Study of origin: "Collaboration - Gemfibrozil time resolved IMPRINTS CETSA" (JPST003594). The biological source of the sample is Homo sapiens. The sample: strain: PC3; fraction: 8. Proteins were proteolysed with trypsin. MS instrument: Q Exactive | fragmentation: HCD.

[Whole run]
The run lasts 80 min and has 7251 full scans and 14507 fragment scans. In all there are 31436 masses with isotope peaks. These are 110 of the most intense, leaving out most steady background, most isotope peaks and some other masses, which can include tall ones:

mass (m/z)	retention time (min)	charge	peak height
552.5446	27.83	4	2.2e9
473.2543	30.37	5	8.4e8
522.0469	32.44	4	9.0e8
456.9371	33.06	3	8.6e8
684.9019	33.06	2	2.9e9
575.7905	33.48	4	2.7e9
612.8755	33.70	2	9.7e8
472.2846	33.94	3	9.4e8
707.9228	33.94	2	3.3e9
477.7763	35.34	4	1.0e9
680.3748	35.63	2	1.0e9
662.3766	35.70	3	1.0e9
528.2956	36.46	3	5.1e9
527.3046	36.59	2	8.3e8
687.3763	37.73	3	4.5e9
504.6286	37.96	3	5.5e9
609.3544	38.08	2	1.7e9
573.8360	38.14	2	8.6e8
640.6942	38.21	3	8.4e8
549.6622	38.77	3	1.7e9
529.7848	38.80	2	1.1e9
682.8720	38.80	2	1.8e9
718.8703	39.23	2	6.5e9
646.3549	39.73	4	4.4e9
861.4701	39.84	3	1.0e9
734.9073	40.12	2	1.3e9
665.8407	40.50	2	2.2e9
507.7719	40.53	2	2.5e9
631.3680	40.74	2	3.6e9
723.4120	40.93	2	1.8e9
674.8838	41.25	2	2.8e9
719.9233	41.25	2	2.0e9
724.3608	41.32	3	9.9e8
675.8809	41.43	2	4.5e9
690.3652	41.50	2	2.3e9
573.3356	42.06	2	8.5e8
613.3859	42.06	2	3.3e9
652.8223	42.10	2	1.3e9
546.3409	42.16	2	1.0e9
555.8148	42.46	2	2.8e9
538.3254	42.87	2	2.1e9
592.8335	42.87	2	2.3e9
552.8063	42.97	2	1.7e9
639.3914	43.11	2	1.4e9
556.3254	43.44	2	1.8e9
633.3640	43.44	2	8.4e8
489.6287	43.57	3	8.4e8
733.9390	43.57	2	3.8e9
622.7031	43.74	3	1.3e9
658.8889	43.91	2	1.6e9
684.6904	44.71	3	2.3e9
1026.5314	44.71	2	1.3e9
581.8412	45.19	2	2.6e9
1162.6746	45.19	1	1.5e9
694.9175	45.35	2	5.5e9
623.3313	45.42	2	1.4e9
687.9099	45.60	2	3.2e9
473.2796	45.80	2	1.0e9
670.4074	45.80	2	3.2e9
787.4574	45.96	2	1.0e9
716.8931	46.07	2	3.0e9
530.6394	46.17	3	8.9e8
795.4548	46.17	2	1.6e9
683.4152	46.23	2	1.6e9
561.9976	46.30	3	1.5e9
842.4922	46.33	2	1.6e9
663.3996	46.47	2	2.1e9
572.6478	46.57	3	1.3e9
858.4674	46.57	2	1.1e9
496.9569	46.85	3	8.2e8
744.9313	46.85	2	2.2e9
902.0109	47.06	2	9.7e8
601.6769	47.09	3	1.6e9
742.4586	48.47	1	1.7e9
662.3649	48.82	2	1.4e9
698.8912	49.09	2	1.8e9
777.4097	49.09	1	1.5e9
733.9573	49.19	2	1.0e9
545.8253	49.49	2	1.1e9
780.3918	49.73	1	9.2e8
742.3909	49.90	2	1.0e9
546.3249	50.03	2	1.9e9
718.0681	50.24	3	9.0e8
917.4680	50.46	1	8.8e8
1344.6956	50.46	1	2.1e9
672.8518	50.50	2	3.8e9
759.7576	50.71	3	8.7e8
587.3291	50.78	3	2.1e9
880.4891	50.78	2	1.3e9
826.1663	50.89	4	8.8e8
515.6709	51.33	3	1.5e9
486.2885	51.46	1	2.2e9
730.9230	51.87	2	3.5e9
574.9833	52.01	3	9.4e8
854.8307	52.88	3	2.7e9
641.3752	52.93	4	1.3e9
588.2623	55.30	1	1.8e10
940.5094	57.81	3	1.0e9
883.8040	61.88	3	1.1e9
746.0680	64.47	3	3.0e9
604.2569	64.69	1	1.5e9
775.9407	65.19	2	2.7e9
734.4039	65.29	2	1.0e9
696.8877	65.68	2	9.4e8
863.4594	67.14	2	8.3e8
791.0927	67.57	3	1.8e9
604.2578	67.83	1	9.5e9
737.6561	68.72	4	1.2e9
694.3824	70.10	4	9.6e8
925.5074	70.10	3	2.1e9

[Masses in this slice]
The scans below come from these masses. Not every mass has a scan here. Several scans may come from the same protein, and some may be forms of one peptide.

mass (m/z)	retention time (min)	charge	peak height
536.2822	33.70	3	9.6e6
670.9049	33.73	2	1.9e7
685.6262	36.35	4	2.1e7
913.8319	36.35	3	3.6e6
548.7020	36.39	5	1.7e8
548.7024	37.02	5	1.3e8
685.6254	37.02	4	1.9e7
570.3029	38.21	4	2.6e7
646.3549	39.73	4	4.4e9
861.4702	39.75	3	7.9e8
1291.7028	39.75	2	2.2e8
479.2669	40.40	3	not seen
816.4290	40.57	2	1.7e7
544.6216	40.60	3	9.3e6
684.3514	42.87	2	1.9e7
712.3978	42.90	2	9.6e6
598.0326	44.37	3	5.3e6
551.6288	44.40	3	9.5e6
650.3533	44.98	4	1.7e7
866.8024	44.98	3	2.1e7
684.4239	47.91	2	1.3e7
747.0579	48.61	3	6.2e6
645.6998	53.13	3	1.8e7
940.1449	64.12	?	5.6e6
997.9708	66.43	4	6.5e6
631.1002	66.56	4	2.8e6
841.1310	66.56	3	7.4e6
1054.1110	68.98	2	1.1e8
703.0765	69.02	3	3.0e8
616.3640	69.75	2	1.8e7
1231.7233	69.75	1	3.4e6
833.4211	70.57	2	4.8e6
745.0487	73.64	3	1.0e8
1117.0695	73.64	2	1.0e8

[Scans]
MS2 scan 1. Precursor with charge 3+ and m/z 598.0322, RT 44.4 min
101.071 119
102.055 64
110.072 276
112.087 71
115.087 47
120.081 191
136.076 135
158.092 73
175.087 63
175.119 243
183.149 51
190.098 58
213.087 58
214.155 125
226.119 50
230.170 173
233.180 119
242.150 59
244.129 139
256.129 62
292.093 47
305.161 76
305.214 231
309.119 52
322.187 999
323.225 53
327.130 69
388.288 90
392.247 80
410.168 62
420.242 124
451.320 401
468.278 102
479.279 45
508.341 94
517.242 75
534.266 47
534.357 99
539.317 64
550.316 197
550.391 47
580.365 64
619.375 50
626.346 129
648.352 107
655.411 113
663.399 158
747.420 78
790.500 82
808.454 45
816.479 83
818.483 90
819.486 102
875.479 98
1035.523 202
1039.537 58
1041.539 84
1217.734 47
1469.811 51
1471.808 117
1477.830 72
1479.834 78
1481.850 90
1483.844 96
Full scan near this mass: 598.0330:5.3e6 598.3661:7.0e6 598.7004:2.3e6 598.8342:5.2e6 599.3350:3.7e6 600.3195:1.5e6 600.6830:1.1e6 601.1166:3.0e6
Candidate: [+304.2071]-DVEVVRPLEK[+304.2071] [99%]
Fragment ions:
y1+	451.320
whole tag	305.214
b1+	420.242
b3+	648.352
y4+	790.500
a1+	392.247
b4+	747.420
immonium R-NH3	112.087
y2+	580.365
immonium E	102.055

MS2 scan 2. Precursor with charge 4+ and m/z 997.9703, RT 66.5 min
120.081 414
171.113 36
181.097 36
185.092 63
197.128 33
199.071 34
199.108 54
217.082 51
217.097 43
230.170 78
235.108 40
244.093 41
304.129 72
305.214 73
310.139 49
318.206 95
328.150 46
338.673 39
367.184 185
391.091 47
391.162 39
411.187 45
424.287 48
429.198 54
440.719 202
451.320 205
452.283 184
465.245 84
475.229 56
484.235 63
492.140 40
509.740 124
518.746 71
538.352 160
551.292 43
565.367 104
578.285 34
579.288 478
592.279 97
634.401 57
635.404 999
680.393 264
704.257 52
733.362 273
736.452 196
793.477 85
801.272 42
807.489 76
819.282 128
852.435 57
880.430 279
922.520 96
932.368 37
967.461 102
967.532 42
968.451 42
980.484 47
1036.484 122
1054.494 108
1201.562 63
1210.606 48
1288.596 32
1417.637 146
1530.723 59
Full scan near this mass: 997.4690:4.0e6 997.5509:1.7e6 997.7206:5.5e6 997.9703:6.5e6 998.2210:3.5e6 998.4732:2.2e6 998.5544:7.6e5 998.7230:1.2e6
Candidate: [+304.2071]-C[+57.0215]NPGFSSFSEIITTPTETC[+57.0215]DDINEC[+57.0215]ATPSK[+304.2071] at M+2 [99%]
Fragment ions:
y3+	635.404
b2+	579.288
immonium F	120.081
b5+	880.430
b4+	733.362
y1+	451.320
y4+	736.452
y2+	538.352
b10+	1417.637
b7-H2O+	1036.484
b7+	1054.494
b6+	967.461
y3++	318.206
b1+	465.245
y5+	807.489
whole tag	305.214
int. PS	185.092
b8+	1201.562
b11+	1530.723
a5+	852.435
int. TP	199.108
int. TPTE	429.198
int. PTETC[+57.0215]D	704.257
int. SE	217.082
int. PTE-H2O	310.139
y8+	1210.606
int. C[+57.0215]DD	391.091
int. PTE	328.150
int. FS-H2O	217.097
a2+	551.292
int. NE	244.093
int. TC[+57.0215]DD	492.140
int. FS	235.108
int. TP-H2O	181.097
int. TP-CO	171.113
int. SE-H2O	199.071
b9+	1288.596

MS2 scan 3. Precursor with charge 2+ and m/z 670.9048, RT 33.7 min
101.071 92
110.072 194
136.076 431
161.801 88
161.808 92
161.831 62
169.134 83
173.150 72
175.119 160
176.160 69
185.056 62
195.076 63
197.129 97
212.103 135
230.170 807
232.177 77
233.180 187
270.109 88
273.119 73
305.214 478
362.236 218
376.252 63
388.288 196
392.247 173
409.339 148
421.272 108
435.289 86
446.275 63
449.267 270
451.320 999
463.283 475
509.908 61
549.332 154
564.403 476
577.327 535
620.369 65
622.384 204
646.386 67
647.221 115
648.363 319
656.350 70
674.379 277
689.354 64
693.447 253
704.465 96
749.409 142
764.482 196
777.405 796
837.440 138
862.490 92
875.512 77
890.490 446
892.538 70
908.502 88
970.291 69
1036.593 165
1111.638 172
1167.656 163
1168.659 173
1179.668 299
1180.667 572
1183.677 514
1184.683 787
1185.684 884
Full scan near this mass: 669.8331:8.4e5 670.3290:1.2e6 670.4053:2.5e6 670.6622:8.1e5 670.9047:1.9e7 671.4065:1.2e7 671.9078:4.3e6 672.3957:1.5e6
Candidate: [+304.2071]-GSQAELK[+304.2071] [99%]
Fragment ions:
y1+	451.320
b5+	777.405
b3+	577.327
whole tag	305.214
y2+	564.403
b6+	890.490
b4+	648.363
b2+	449.267
y3+	693.447
b1+	362.236
y4+	764.482
a3+	549.332
a5+	749.409
a2+	421.272
a6+	862.490
immonium Q	101.071
y5-NH3+	875.512
y5+	892.538
a4+	620.369

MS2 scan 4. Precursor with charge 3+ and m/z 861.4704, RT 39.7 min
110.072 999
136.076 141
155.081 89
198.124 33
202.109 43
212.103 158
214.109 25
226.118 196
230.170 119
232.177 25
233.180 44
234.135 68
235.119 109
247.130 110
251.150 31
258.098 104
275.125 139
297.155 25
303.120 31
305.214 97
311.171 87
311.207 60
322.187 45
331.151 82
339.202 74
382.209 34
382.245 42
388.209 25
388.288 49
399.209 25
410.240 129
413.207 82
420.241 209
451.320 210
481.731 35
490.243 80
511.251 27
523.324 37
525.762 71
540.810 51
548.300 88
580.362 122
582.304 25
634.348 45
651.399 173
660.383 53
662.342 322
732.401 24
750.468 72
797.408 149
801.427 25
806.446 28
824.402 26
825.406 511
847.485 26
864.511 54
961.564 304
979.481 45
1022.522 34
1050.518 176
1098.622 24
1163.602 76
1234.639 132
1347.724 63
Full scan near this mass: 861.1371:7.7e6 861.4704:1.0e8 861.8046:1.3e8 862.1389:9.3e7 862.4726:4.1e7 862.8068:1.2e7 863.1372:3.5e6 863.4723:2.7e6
Candidate: [+304.2071]-DQNYPGAIAIHHPNVAEK[+304.2071] [99%]
Fragment ions:
immonium H	110.072
b4+	825.406
b3+	662.342
y6+	961.564
y1+	451.320
b1+	420.241
int. PGA	226.118
b7+	1050.518
y3+	651.399
int. PN	212.103
a4+	797.408
immonium Y	136.076
int. HH	275.125
b9+	1234.639
int. PGAIA	410.240
y2+	580.362
int. HH-CO	247.130
int. HP	235.119
whole tag	305.214
int. PG	155.081
b2+	548.300
int. PNV	311.171
b8+	1163.602
int. PGAI	339.202
y4+	750.468
b10+	1347.724
y5+	864.511
y7-H2O++	540.810
b6+	979.481
int. AIH	322.187
a3+	634.348
int. PGAIAI	523.324
a7+	1022.522
int. PNVA	382.209
int. IH	251.150
int. PNVAE	511.251
y5-NH3+	847.485
int. IHH	388.209
y7+	1098.622

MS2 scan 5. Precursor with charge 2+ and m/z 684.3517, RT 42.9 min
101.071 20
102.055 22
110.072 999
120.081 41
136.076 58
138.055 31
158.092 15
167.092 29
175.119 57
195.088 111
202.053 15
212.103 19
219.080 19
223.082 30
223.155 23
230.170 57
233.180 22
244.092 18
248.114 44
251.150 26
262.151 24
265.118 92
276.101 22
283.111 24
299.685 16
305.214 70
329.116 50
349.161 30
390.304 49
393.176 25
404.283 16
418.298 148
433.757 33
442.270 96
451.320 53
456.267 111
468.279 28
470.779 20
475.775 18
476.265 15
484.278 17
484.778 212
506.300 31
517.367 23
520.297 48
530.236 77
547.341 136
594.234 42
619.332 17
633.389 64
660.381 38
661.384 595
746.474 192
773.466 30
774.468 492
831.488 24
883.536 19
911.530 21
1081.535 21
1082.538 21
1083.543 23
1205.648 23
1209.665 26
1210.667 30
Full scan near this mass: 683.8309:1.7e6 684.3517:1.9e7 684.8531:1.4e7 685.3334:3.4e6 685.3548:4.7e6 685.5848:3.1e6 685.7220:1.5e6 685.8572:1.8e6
Candidate: [+304.2071]-LENLHGAM[+15.9949]Y [99%]
Fragment ions:
immonium H	110.072
b3+	661.384
b4+	774.468
b6++	484.778
a4+	746.474
b1+	418.298
b2+	547.341
int. HG	195.088
b5++	456.267
y2-CH4SO+	265.118
y5-CH4SO+	530.236
whole tag	305.214
a3+	633.389
immonium Y	136.076
y2+	329.116
a1+	390.304
b7++	520.297
y5+	594.234
int. HG-CO	167.092
int. LH	251.150
y4-CH4SO+	393.176
int. LH-CO	223.155
immonium E	102.055
int. GAM[+15.9949]	276.101
b5+	911.530
int. AM[+15.9949]	219.080
a5+	883.536
int. EN	244.092
b6-H2O++	475.775
b6-NH3++	476.265

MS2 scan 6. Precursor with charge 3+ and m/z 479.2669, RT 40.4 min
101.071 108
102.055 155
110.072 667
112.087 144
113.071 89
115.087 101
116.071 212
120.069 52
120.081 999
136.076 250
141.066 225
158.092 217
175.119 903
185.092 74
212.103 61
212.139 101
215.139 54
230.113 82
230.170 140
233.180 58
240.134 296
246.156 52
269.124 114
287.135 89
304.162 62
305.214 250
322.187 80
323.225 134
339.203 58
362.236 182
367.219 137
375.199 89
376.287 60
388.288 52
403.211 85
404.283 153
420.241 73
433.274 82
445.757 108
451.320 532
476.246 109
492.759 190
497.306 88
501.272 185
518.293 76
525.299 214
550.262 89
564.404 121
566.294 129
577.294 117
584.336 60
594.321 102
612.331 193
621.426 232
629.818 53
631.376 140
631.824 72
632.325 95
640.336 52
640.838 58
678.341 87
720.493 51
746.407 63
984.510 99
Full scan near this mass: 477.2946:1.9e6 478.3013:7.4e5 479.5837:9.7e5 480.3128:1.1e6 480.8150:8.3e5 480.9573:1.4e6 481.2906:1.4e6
Candidate: not identified

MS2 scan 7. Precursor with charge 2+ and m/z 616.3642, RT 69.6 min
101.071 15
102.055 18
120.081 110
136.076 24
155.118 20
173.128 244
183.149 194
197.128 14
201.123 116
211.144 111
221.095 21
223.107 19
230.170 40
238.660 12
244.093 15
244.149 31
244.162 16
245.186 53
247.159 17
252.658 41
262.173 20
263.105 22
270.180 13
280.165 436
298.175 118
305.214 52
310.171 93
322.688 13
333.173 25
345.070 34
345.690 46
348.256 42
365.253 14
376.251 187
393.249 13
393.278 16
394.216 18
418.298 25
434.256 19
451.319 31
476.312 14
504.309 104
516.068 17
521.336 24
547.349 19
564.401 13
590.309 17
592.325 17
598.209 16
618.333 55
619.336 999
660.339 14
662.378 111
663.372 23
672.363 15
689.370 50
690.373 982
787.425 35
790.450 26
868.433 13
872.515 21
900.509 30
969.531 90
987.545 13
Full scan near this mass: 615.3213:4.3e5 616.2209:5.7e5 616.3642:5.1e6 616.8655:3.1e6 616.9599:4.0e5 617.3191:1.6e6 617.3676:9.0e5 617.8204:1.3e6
Candidate: [+304.2071]-AQDAPLSLL [99%]
Fragment ions:
b3+	619.336
b4+	690.373
int. PLS-H2O	280.165
int. LS-CO	173.128
int. PL-CO	183.149
b1+	376.251
int. PLS	298.175
int. LS	201.123
int. PL	211.144
a4+	662.378
b2+	504.309
b7-H2O+	969.531
y2+	245.186
whole tag	305.214
a1+	348.256
b5+	787.425
b6+	900.509
a6+	872.515
int. QD	244.093
b4-H2O+	672.363
immonium Q	101.071
a2+	476.312
b7+	987.545

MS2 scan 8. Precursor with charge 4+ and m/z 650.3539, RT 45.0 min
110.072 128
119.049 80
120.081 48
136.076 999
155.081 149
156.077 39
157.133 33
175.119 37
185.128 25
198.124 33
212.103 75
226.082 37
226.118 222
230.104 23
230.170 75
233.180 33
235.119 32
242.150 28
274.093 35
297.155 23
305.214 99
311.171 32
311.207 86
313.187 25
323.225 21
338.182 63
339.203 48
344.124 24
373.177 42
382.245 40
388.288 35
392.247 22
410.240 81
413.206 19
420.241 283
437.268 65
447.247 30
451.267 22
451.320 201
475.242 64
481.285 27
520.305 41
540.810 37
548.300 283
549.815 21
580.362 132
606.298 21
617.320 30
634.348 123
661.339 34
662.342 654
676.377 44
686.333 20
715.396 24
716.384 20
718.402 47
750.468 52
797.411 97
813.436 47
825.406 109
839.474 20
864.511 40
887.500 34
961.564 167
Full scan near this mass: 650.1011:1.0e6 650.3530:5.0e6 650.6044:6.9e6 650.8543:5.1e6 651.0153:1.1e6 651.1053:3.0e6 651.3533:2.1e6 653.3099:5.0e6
Candidate: [+304.2071]-DQNYPGAIAIH[+15.9949]HPNVAEK[+304.2071] [40%]; else [+304.2071]-DQNYP[+15.9949]GAIAIHHPNVAEK[+304.2071] [25%]
The doubt is over which residue is modified.
Fragment ions (best match):
immonium Y	136.076
b3+	662.342
b1+	420.241
b2+	548.300
int. PGA	226.118
y1+	451.320
y6+	961.564
int. PG	155.081
y2+	580.362
immonium H	110.072
a3+	634.348
b4+	825.406
whole tag	305.214
a4+	797.411
int. PGAIA	410.240
int. PN	212.103
int. AIH[+15.9949]H	475.242
int. AIH[+15.9949]	338.182
y4+	750.468
int. PGAI	339.203
y10++	718.402
a2+	520.305
y5+	864.511
y7-H2O++	540.810
y14++	887.500
int. AI-CO	157.133
int. HP	235.119
int. PNV	311.171
int. GAI	242.150
y6++	481.285
int. GAIA	313.187
int. AI	185.128
a1+	392.247
int. IAIH[+15.9949]	451.267
y7++	549.815

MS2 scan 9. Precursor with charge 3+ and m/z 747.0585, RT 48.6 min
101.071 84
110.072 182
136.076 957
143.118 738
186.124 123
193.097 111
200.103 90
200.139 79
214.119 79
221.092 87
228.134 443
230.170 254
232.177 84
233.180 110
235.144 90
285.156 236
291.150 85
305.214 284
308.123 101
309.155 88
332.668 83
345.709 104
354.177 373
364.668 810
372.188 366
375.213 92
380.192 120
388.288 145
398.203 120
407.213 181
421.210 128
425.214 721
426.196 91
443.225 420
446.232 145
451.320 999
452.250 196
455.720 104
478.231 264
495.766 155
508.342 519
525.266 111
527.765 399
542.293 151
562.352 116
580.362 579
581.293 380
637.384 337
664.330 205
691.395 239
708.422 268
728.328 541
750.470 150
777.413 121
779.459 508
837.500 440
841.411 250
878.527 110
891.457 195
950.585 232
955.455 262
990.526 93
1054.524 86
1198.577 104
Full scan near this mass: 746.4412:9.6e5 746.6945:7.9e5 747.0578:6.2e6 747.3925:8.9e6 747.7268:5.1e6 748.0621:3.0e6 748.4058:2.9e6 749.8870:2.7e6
Candidate: [+304.2071]-M[+15.9949]EM[+15.9949]INVSGYVAQEK[+304.2071] [99%]
Fragment ions:
y1+	451.320
immonium Y	136.076
y2+	580.362
b3+	728.328
y4+	779.459
b2+	581.293
whole tag	305.214
y3+	708.422
b5+	955.455
b4+	841.411
y3-NH3+	691.395
b3-CH4SO+	664.330
b1+	452.250
b5-CH4SO+	891.457
b4-CH4SO+	777.413
y2-H2O+	562.352
y5+	878.527
b8+	1198.577
y3-H2O++	345.709
int. SGY	308.123
b6-CH4SO+	990.526
b6+	1054.524
immonium Q	101.071

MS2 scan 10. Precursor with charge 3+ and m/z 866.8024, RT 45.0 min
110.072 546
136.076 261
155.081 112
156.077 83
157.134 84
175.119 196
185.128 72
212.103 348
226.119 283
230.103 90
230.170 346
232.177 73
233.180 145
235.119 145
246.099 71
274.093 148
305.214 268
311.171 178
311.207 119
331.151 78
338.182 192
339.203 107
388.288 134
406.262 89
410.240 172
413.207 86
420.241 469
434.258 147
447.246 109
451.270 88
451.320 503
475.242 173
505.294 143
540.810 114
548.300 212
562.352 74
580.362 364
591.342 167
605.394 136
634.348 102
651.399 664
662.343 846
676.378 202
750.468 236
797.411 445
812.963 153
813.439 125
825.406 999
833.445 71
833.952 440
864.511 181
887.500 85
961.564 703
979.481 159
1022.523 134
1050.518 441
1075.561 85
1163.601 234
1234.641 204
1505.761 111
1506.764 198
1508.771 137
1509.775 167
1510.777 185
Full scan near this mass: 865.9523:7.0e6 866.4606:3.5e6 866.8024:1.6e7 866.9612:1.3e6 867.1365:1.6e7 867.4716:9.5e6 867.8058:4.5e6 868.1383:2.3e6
Candidate: [+304.2071]-DQNYPGAIAIH[+15.9949]HPNVAEK[+304.2071] [35%]; else [+304.2071]-DQNYPGAIAIHH[+15.9949]PNVAEK[+304.2071] [35%]
The doubt is over which residue is modified.
Fragment ions (best match):
b4+	825.406
b3+	662.343
y6+	961.564
y3+	651.399
immonium H	110.072
y1+	451.320
b1+	420.241
a4+	797.411
b7+	1050.518
y2+	580.362
int. PN	212.103
int. PGA	226.119
whole tag	305.214
immonium Y	136.076
y4+	750.468
b8+	1163.601
b2+	548.300
b9+	1234.641
int. AIH[+15.9949]	338.182
y5+	864.511
int. PNV	311.171
int. AIH[+15.9949]H	475.242
int. PGAIA	410.240
b6+	979.481
int. HP	235.119
a7+	1022.523
y7-H2O++	540.810
int. PG	155.081
int. PGAI	339.203
a3+	634.348
y14++	887.500
int. AI-CO	157.134
y2-H2O+	562.352
int. AI	185.128

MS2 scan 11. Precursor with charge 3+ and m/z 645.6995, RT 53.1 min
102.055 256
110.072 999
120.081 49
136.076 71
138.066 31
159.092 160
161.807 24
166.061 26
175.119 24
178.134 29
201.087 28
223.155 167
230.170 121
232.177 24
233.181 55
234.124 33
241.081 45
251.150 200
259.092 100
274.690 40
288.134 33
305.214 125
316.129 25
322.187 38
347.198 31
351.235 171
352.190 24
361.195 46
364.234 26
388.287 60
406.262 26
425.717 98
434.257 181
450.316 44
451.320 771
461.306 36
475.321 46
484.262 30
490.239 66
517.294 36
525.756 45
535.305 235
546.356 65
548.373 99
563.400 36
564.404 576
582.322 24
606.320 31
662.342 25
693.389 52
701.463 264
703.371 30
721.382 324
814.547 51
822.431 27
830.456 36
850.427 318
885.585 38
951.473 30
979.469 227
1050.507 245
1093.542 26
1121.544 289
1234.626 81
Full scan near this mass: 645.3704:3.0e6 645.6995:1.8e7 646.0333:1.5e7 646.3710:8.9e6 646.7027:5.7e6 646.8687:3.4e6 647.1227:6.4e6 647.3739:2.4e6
Candidate: [+304.2071]-ETWEEAALHLK[+304.2071] [99%]
Fragment ions:
immonium H	110.072
y1+	451.320
y2+	564.404
b3+	721.382
b4+	850.427
b7+	1121.544
y3+	701.463
immonium E	102.055
b6+	1050.507
b2+	535.305
b5+	979.469
int. LH	251.150
b1+	434.257
y3++	351.235
int. LH-CO	223.155
immonium W	159.092
whole tag	305.214
int. EE	259.092
b8+	1234.626
a3+	693.389
y4+	814.547
int. EE-H2O	241.081
int. ALH	322.187
y5+	885.585
b2-H2O+	517.294
int. TW	288.134
b3-H2O+	703.371
a5+	951.473
int. EA	201.087
a4+	822.431
int. LHL	364.234
a7+	1093.542
a1+	406.262
int. WE	316.129

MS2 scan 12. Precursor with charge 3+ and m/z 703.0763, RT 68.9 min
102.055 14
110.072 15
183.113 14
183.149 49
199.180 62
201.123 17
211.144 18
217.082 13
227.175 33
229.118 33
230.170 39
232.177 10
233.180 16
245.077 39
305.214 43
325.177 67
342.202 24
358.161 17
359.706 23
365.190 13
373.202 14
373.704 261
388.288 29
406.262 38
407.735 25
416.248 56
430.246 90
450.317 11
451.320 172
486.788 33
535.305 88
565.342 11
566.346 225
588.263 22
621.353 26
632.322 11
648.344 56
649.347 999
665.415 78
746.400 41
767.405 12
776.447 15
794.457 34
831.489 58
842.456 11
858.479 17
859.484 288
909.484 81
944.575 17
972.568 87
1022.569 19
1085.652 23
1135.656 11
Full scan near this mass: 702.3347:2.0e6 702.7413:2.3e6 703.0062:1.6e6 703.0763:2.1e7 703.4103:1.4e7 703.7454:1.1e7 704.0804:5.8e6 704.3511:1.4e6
Candidate: [+304.2071]-TENPLILIDEVDK[+304.2071] [99%]
Fragment ions:
b3+	649.347
b5+	859.484
y2+	566.346
y1+	451.320
b2+	535.305
b6+	972.568
y5+	909.484
y3+	665.415
int. LI-CO	199.180
a5+	831.489
int. PL-CO	183.149
whole tag	305.214
b4+	746.400
int. DE	245.077
b1+	406.262
y4+	794.457
int. ID	229.118
int. LI	227.175
a3+	621.353
int. LID	342.202
b7+	1085.652
y6+	1022.569
int. PL	211.144
int. IDE	358.161
a6+	944.575
int. ID-CO	201.123
y4-H2O+	776.447
immonium E	102.055
int. DE-CO	217.082
y7+	1135.656
b5-NH3+	842.456
b3-NH3+	632.322

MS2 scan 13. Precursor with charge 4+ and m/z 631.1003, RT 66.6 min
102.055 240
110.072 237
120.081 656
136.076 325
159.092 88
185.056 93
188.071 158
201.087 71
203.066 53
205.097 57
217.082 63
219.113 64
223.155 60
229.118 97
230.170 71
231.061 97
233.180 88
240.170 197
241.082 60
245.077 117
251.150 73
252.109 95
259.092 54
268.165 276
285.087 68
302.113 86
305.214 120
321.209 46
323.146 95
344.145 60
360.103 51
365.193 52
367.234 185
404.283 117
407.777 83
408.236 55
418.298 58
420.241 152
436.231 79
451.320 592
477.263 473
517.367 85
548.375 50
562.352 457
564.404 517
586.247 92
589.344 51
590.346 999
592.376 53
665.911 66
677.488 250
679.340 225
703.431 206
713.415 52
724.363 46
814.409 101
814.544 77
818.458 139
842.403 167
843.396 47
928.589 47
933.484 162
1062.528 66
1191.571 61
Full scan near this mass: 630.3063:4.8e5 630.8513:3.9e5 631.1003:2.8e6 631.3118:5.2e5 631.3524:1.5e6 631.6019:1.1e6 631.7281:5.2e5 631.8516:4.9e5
Candidate: [+304.2071]-DGLLDDEEFALANHLIK[+304.2071] [99%]
Fragment ions:
b3+	590.346
immonium F	120.081
y1+	451.320
y2+	564.404
b2+	477.263
a3+	562.352
y3+	677.488
immonium E	102.055
immonium H	110.072
b4+	703.431
b6+	933.484
b1+	420.241
b5+	818.458
whole tag	305.214
int. DE	245.077
int. LD	229.118
int. DD	231.061
int. NH	252.109
int. ANH	323.146
y4++	407.777
int. LANH	436.231
y4+	814.544
int. HL	251.150
y9++	665.911
b7+	1062.528
int. FA	219.113
int. DE-CO	217.082
b8+	1191.571
int. LDD	344.145
int. HL-CO	223.155
int. EE-H2O	241.082
int. EE	259.092
int. DD-CO	203.066
y8++	592.376
int. NHL	365.193
int. DDE	360.103
y5+	928.589

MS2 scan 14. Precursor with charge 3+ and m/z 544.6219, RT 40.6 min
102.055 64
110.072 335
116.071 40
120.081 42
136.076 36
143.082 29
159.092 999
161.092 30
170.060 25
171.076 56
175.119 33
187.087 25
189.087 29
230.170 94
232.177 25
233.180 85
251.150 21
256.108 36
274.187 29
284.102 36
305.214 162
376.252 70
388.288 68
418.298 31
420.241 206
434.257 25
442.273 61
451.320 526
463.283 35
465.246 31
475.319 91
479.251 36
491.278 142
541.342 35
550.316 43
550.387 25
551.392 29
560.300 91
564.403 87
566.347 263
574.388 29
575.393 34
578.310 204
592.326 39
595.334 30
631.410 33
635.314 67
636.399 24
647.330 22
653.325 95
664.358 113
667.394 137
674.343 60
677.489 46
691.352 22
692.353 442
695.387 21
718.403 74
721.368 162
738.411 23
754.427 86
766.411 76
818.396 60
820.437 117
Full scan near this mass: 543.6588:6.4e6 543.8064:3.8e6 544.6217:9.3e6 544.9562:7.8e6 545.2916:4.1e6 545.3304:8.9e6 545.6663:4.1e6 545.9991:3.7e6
Candidate: [+304.2071]-DASNWSTDK[+304.2071] [99%]
Fragment ions:
immonium W	159.092
y1+	451.320
b4+	692.353
y2+	566.347
b1+	420.241
b3+	578.310
whole tag	305.214
b2+	491.278
y3+	667.394
a4+	664.358
b3-H2O+	560.300
y4+	754.427
b4-H2O+	674.343
int. ST-H2O	171.076
a3+	550.316
a2+	463.283
int. ST-CO	161.092
int. ST	189.087
Probable co-eluting peptide: [+304.2071]-ESAEVHLIK[+304.2071] (3+, m/z 545.33): y2+ 564.403, b3+ 592.326, y3+ 677.489, b4+ 721.368, b5+ 820.437

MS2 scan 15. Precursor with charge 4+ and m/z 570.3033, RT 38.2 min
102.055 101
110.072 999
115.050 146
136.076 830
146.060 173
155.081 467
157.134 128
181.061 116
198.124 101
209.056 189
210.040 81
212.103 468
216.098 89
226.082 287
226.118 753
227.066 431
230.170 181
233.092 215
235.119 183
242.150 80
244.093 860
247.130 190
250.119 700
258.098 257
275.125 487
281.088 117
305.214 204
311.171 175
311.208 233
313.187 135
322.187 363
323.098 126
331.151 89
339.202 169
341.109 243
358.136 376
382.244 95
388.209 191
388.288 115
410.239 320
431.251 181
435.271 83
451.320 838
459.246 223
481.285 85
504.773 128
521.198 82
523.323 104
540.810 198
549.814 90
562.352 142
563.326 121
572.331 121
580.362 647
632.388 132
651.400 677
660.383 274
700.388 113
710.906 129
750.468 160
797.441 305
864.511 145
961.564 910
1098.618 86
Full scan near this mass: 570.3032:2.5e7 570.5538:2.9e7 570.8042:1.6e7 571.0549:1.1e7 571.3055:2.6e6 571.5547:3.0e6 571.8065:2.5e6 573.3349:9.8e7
Against scan 4, the neutral mass is about 304.21 Da lighter. Shared peaks include that scan's y1+, y2+, y3+, y4+, y5+, y6+ and y7+. Moved by the same mass: that scan's b2+ to 244.093, b3+ to 358.136, b4+ to 521.198.
Candidate: DQNYPGAIAIHHPNVAEK[+304.2071] [99%]
Fragment ions:
immonium H	110.072
y6+	961.564
b2+	244.093
y1+	451.320
immonium Y	136.076
int. PGA	226.118
y3+	651.400
y2+	580.362
int. HH	275.125
int. PN	212.103
int. PG	155.081
b2-NH3+	227.066
b3+	358.136
int. AIH	322.187
int. PGAIA	410.239
b2-H2O+	226.082
b3-NH3+	341.109
int. AIHH	459.246
whole tag	305.214
y7-H2O++	540.810
int. IHH	388.209
int. HH-CO	247.130
int. HP	235.119
int. PNV	311.171
int. PGAI	339.202
y4+	750.468
y5+	864.511
y2-H2O+	562.352
int. GAIA	313.187
int. PGAIAI	523.323
immonium E	102.055
y7++	549.814
a2+	216.098
y7+	1098.618
y6++	481.285
int. IAIH	435.271
b4+	521.198
int. GAI	242.150

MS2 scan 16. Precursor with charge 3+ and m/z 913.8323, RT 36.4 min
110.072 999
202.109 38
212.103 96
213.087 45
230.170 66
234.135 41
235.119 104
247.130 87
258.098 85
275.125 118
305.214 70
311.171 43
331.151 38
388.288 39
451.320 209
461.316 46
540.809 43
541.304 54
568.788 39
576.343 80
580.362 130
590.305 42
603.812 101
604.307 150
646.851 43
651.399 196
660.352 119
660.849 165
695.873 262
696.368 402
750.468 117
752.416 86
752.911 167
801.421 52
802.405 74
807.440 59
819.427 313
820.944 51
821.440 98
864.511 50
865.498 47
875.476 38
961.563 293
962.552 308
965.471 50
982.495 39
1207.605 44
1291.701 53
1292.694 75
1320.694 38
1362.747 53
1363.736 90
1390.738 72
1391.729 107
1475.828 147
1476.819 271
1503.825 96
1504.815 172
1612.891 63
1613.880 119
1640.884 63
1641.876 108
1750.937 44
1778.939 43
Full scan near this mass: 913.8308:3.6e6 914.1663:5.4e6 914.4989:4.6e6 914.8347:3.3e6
Against scan 4, the neutral mass is about 157.09 Da heavier. Recurring here: that scan's y1+, y2+, y3+, y4+, y5+ and y6+. Moved by the same mass: scan 4's b3+ to 819.427 (b4+ here), b4+ to 982.495 (b5+ here), b7+ to 1207.605 (b8+ here), b8+ to 1320.694 (b9+ here), b9+ to 1391.729 (b10+ here).
Candidate: [+304.2071]-RDQN[+0.9840]YPGAIAIHHPNVAEK[+304.2071] [95%]; else [+304.2071]-RDQ[+0.9840]NYPGAIAIHHPNVAEK[+304.2071] [5%]
The doubt is over which residue is modified.
Fragment ions (best match):
immonium H	110.072
b10++	696.368
b4+	819.427
y6+	961.563
a11+	1476.819
y1+	451.320
y3+	651.399
b11+	1504.815
b11++	752.911
b9++	660.849
b8++	604.307
y2+	580.362
a12+	1613.880
int. HH	275.125
y4+	750.468
b12+	1641.876
b10+	1391.729
int. HP	235.119
b12++	821.440
int. PN	212.103
a10+	1363.736
int. HH-CO	247.130
b2+	576.343
a9+	1292.694
b4-NH3+	802.405
whole tag	305.214
y7-NH3++	541.304
b4-H2O+	801.421
b5-NH3+	965.471
y5+	864.511
b1+	461.316
b8+	1207.605
a13+	1750.937
y7-H2O++	540.809
b13+	1778.939
int. PNV	311.171
b7++	568.788
b5+	982.495
b9+	1320.694

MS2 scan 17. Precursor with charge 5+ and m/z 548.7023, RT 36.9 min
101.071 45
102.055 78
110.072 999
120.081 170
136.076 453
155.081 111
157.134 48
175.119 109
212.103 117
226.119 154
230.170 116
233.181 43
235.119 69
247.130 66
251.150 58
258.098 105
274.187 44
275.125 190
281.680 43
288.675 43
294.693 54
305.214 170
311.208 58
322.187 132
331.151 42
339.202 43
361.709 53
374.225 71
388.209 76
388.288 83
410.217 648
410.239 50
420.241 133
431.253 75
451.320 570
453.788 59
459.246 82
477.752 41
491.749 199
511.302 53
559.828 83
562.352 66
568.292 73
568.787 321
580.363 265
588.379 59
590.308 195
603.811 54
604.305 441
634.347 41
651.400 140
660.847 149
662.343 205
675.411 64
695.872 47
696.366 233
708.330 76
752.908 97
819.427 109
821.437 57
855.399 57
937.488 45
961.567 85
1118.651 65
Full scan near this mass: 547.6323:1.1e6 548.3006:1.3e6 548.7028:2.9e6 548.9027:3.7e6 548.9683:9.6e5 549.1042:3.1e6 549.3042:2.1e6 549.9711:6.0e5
The same neutral mass as scan 16, in a different charge state. The peaks in common include that scan's b9++, b10++, b11++, b12++, y1+, y2+, y3+ and y6+.
Candidate: [+304.2071]-RDQN[+0.9840]YPGAIAIHHPNVAEK[+304.2071] [95%]
Fragment ions:
immonium H	110.072
b4++	410.217
y1+	451.320
immonium Y	136.076
b8++	604.305
b7++	568.787
y2+	580.363
b10++	696.366
b5++	491.749
int. HH	275.125
whole tag	305.214
int. PGA	226.119
b9++	660.847
y3+	651.400
int. AIH	322.187
int. PN	212.103
int. PG	155.081
b4+	819.427
b11++	752.908
y6+	961.567
int. AIHH	459.246
immonium E	102.055
int. IHH	388.209
int. HP	235.119
int. HH-CO	247.130
y2-H2O+	562.352
int. IH	251.150
b12++	821.437
int. PGAIA	410.239
immonium Q	101.071
b2++	288.675
int. PGAI	339.202
y2-H2O++	281.680

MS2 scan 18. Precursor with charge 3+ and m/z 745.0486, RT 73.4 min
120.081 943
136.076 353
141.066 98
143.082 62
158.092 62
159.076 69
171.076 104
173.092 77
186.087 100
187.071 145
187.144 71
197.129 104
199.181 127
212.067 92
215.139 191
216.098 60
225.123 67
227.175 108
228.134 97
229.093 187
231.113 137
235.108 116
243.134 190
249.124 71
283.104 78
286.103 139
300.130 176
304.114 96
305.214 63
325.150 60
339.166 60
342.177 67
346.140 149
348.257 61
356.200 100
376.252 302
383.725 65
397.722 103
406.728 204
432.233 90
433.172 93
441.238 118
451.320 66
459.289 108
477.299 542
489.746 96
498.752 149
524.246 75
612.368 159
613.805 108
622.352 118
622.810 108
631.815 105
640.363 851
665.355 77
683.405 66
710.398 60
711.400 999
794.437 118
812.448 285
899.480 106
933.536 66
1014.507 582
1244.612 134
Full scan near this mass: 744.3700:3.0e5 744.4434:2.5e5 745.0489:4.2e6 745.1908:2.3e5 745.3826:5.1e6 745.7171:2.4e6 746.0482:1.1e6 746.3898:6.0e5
Candidate: [+304.2071]-ATYATSDFTLLELNNAAN [90%]
Fragment ions:
b4+	711.400
immonium F	120.081
b3+	640.363
b7+	1014.507
b2+	477.299
immonium Y	136.076
b1+	376.252
b5+	812.448
int. TL	215.139
int. LE	243.134
int. NN	229.093
int. NNA	300.130
a3+	612.368
y2-NH3+	187.071
int. TSD-H2O	286.103
int. FT-H2O	231.113
b9-H2O+	1244.612
int. LL-CO	199.181
b3-H2O+	622.352
b5-H2O+	794.437
int. YA	235.108
b2-H2O+	459.289
int. LL	227.175
b6+	899.480
int. TL-H2O	197.129
y2-H2O+	186.087
int. LN	228.134
int. TSD	304.114
int. AT	173.092
int. FT	249.124
int. TL-CO	187.144
int. LE-H2O	225.123
int. LNN	342.177
a4+	683.405
whole tag	305.214
int. AA	143.082
a1+	348.257

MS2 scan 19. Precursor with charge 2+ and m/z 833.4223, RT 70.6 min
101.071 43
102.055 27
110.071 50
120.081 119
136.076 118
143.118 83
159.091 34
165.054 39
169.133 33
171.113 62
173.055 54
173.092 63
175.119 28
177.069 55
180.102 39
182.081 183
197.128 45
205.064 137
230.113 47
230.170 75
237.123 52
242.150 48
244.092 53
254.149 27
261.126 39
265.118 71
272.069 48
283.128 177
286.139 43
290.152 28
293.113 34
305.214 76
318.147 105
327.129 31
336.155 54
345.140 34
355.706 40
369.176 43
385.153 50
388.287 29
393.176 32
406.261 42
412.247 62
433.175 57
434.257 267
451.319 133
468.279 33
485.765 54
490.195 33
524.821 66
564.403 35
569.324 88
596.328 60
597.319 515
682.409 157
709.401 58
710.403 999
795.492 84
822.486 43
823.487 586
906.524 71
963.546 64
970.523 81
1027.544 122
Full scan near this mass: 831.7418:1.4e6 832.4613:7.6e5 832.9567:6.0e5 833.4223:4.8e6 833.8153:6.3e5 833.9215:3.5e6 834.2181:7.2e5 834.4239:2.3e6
Candidate: [+304.2071]-EYLIM[+15.9949]GLDGATY [99%]
Fragment ions:
b3+	710.403
b4+	823.487
b2+	597.319
b1+	434.257
y1+	182.081
y2+	283.128
a3+	682.409
int. M[+15.9949]G	205.064
b6+	1027.544
immonium Y	136.076
int. IM[+15.9949]G	318.147
a2+	569.324
a4+	795.492
int. GL-CO	143.118
b5+	970.523
whole tag	305.214
b5-CH4SO+	906.524
y2-H2O+	265.118
b6-CH4SO+	963.546
int. AT	173.092
int. GL	171.113
int. M[+15.9949]GLD	433.175
int. M[+15.9949]G-CO	177.069
y3-H2O+	336.155
int. DG	173.055
int. DGA	244.092
int. GAT	230.113
int. GLD	286.139
a1+	406.261
int. IM[+15.9949]	261.126
int. DGAT	345.140
y4-H2O+	393.176
immonium E	102.055

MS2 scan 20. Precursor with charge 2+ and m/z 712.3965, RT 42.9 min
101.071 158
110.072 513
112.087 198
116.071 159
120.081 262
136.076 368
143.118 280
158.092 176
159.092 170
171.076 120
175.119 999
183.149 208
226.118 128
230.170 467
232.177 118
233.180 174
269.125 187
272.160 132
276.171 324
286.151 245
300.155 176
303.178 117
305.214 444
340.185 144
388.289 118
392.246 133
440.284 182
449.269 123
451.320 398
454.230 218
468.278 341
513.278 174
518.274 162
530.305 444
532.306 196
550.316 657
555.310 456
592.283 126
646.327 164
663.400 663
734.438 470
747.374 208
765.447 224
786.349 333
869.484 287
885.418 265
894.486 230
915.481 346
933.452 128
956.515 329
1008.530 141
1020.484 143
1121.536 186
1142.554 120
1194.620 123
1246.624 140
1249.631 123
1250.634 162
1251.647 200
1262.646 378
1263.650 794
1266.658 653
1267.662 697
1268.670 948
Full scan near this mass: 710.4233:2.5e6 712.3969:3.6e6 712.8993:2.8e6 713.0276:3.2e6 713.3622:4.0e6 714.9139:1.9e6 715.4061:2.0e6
Candidate: [+304.2071]-YSPIENIQR [99%]
Fragment ions:
y1+	175.119
b2+	555.310
whole tag	305.214
y4+	530.305
immonium Y	136.076
b1+	468.278
y8+	956.515
y7+	869.484
y2-NH3+	286.151
b5+	894.486
b4+	765.447
int. PIEN	454.230
immonium R-NH3	112.087
a1+	440.284
y1-NH3+	158.092
y4-NH3+	513.278
immonium Q	101.071
int. PIE	340.185
b6+	1008.530
y2+	303.178

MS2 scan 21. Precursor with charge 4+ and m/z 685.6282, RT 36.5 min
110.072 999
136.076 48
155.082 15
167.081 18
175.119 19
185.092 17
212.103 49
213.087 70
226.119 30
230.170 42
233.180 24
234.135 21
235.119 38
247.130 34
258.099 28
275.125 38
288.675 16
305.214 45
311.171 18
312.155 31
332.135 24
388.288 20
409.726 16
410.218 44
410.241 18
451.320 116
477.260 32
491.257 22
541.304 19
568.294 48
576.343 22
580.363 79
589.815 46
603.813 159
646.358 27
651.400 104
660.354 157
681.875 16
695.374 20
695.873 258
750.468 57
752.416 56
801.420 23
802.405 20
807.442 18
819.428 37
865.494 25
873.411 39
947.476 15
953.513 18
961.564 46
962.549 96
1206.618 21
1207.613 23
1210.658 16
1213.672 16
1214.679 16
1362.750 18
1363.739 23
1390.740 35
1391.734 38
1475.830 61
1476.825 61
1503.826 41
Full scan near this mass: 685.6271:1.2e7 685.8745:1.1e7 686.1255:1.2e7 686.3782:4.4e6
Same neutral mass as scan 17, at another charge and at about the same time. A modification may sit on another residue here, which would move the fragments between the two sites. Shared peaks include that scan's b2++, y1+, y2+ and y3+.
Candidate: [+304.2071]-RDQNYPGAIAIHHPN[+0.9840]VAEK[+304.2071] [85%]; else [+304.2071]-RDQNYPGAIAIHHPNVAEK[+304.2071] at M+1 [10%]
Deamidation and a 13C precursor both add about 1 Da.
Fragment ions (best match):
immonium H	110.072
b10++	695.873
b8++	603.813
b9++	660.354
y1+	451.320
y3+	651.400
y6+	962.549
y2+	580.363
int. PN[+0.9840]	213.087
a11+ 13C	1476.825
a11+	1475.830
y4+	750.468
b11++	752.416
b7++	568.294
immonium Y	136.076
whole tag	305.214
b11+	1503.826
int. HP	235.119
b10+ 13C	1391.734
int. HH	275.125
b10+	1390.740
int. HH-CO	247.130
int. PN[+0.9840]V	312.155
int. PGA	226.119
y5+	865.494
b8+ 13C	1207.613
b4-NH3+	801.420
b2+	576.343
b5++	491.257
b8+	1206.618
y7-H2O++	541.304
int. PGAIA	410.241
a10+	1362.750
int. PN[+0.9840]-CO	185.092
b2++	288.675
b4++	409.726
int. PG	155.082

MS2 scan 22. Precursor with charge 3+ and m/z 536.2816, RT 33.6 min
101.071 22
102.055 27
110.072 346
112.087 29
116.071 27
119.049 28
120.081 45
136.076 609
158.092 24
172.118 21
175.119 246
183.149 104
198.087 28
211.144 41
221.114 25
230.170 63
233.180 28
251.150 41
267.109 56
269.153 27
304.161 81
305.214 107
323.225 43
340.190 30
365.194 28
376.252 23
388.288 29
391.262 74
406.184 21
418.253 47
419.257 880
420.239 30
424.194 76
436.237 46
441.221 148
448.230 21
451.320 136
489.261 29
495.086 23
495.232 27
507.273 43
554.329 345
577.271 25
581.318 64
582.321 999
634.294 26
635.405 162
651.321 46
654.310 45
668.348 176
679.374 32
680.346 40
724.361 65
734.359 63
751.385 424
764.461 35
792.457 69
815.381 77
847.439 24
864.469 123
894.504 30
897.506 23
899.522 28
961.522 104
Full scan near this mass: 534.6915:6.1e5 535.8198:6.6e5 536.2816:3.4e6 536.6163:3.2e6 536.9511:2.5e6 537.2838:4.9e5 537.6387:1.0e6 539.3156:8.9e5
Candidate: [+304.2071]-NYPIM[+15.9949]NLHER [99%]
Fragment ions:
b2+	582.321
b1+	419.257
immonium Y	136.076
y6-CH4SO+	751.385
immonium H	110.072
a2+	554.329
y1+	175.119
y5+	668.348
y3+	441.221
y7-CH4SO+	864.469
whole tag	305.214
int. PI-CO	183.149
y8-CH4SO+	961.522
y2+	304.161
y6+	815.381
y3-NH3+	424.194
a1+	391.262
b4+	792.457
int. HE	267.109
y5-NH3+	651.321
int. PI	211.144
int. LH	251.150
a4+	764.461
b3+	679.374
immonium R-NH3	112.087
int. NLH	365.194
immonium E	102.055
y3++	221.114
y1-NH3+	158.092

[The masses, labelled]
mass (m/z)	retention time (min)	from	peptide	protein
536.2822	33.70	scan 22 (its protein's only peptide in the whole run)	[+304.2071]-NYPIM[+15.9949]NLHER	PCYT2 (rests on one peptide)
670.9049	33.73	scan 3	[+304.2071]-GSQAELK[+304.2071]	RNF181
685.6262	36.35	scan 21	[+304.2071]-RDQNYPGAIAIHHPN[+0.9840]VAEK[+304.2071]	Protease 1 (P15636) of Achromobacter lyticus, a contaminant
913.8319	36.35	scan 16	[+304.2071]-RDQN[+0.9840]YPGAIAIHHPNVAEK[+304.2071] (site uncertain)	Protease 1 (P15636) of Achromobacter lyticus, a contaminant
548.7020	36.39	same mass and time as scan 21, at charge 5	[+304.2071]-RDQNYPGAIAIHHPN[+0.9840]VAEK[+304.2071]	Protease 1 (P15636) of Achromobacter lyticus, a contaminant
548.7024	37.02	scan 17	[+304.2071]-RDQN[+0.9840]YPGAIAIHHPNVAEK[+304.2071]	Protease 1 (P15636) of Achromobacter lyticus, a contaminant
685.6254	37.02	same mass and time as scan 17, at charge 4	[+304.2071]-RDQN[+0.9840]YPGAIAIHHPNVAEK[+304.2071]	Protease 1 (P15636) of Achromobacter lyticus, a contaminant
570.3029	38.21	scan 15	DQNYPGAIAIHHPNVAEK[+304.2071]	Protease 1 (P15636) of Achromobacter lyticus, a contaminant
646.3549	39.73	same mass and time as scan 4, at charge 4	[+304.2071]-DQNYPGAIAIHHPNVAEK[+304.2071]	Protease 1 (P15636) of Achromobacter lyticus, a contaminant
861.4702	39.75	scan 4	[+304.2071]-DQNYPGAIAIHHPNVAEK[+304.2071]	Protease 1 (P15636) of Achromobacter lyticus, a contaminant
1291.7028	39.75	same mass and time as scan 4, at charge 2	[+304.2071]-DQNYPGAIAIHHPNVAEK[+304.2071]	Protease 1 (P15636) of Achromobacter lyticus, a contaminant
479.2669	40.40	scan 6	unknown	-
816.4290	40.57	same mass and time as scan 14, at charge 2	[+304.2071]-DASNWSTDK[+304.2071]	AHSA1
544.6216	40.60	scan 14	[+304.2071]-DASNWSTDK[+304.2071]	AHSA1
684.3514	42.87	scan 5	[+304.2071]-LENLHGAM[+15.9949]Y	RNF181
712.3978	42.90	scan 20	[+304.2071]-YSPIENIQR	CTNNB1
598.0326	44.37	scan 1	[+304.2071]-DVEVVRPLEK[+304.2071]	NES
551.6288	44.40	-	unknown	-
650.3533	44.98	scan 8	[+304.2071]-DQNYPGAIAIH[+15.9949]HPNVAEK[+304.2071] (only a guess)	Protease 1 (P15636) of Achromobacter lyticus, a contaminant, if the peptide is right
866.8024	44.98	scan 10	[+304.2071]-DQNYPGAIAIH[+15.9949]HPNVAEK[+304.2071] (only a guess)	Protease 1 (P15636) of Achromobacter lyticus, a contaminant, if the peptide is right
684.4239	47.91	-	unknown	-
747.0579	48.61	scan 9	[+304.2071]-M[+15.9949]EM[+15.9949]INVSGYVAQEK[+304.2071]	LONP1
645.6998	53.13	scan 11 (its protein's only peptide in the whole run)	[+304.2071]-ETWEEAALHLK[+304.2071]	NUDT15 (rests on one peptide)
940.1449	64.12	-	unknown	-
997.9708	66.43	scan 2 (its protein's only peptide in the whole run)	[+304.2071]-C[+57.0215]NPGFSSFSEIITTPTETC[+57.0215]DDINEC[+57.0215]ATPSK[+304.2071] at M+2	ADGRE5 (rests on one peptide)
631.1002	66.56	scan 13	[+304.2071]-DGLLDDEEFALANHLIK[+304.2071]	EHD1
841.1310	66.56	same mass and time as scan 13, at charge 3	[+304.2071]-DGLLDDEEFALANHLIK[+304.2071]	EHD1
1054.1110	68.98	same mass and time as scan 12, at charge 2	[+304.2071]-TENPLILIDEVDK[+304.2071]	LONP1
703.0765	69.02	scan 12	[+304.2071]-TENPLILIDEVDK[+304.2071]	LONP1
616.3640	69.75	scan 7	[+304.2071]-AQDAPLSLL	NES
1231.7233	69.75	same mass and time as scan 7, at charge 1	[+304.2071]-AQDAPLSLL	NES
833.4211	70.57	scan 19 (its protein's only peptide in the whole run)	[+304.2071]-EYLIM[+15.9949]GLDGATY	C4A (or a close relative) (rests on one peptide)
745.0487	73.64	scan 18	[+304.2071]-ATYATSDFTLLELNNAAN	Protease 1 (P15636) of Achromobacter lyticus, a contaminant
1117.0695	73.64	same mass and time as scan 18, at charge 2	[+304.2071]-ATYATSDFTLLELNNAAN	Protease 1 (P15636) of Achromobacter lyticus, a contaminant

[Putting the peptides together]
- Scans 1 and 7: 2 peptides of Nestin (NES, P48681). These scans cover residues 407-415 and 599-608 of its 1621 residues.
- Scans 3 and 5: 2 peptides of E3 ubiquitin-protein ligase RNF181 (RNF181, Q9P0P0). These scans cover residues 69-75 and 144-152 of its 153 residues.
- Scans 4, 15, 16, 17, 18 and 21: 3 peptides of Protease 1 (P15636, Achromobacter lyticus), a common contaminant. These scans cover residues 312-329 and 342-360 of its 653 residues. Scans 8 and 10 may belong here too.
- Scans 9 and 12: 2 peptides of Lon protease homolog, mitochondrial (LONP1, P36776). These scans cover residues 582-594 and 653-666 of its 959 residues.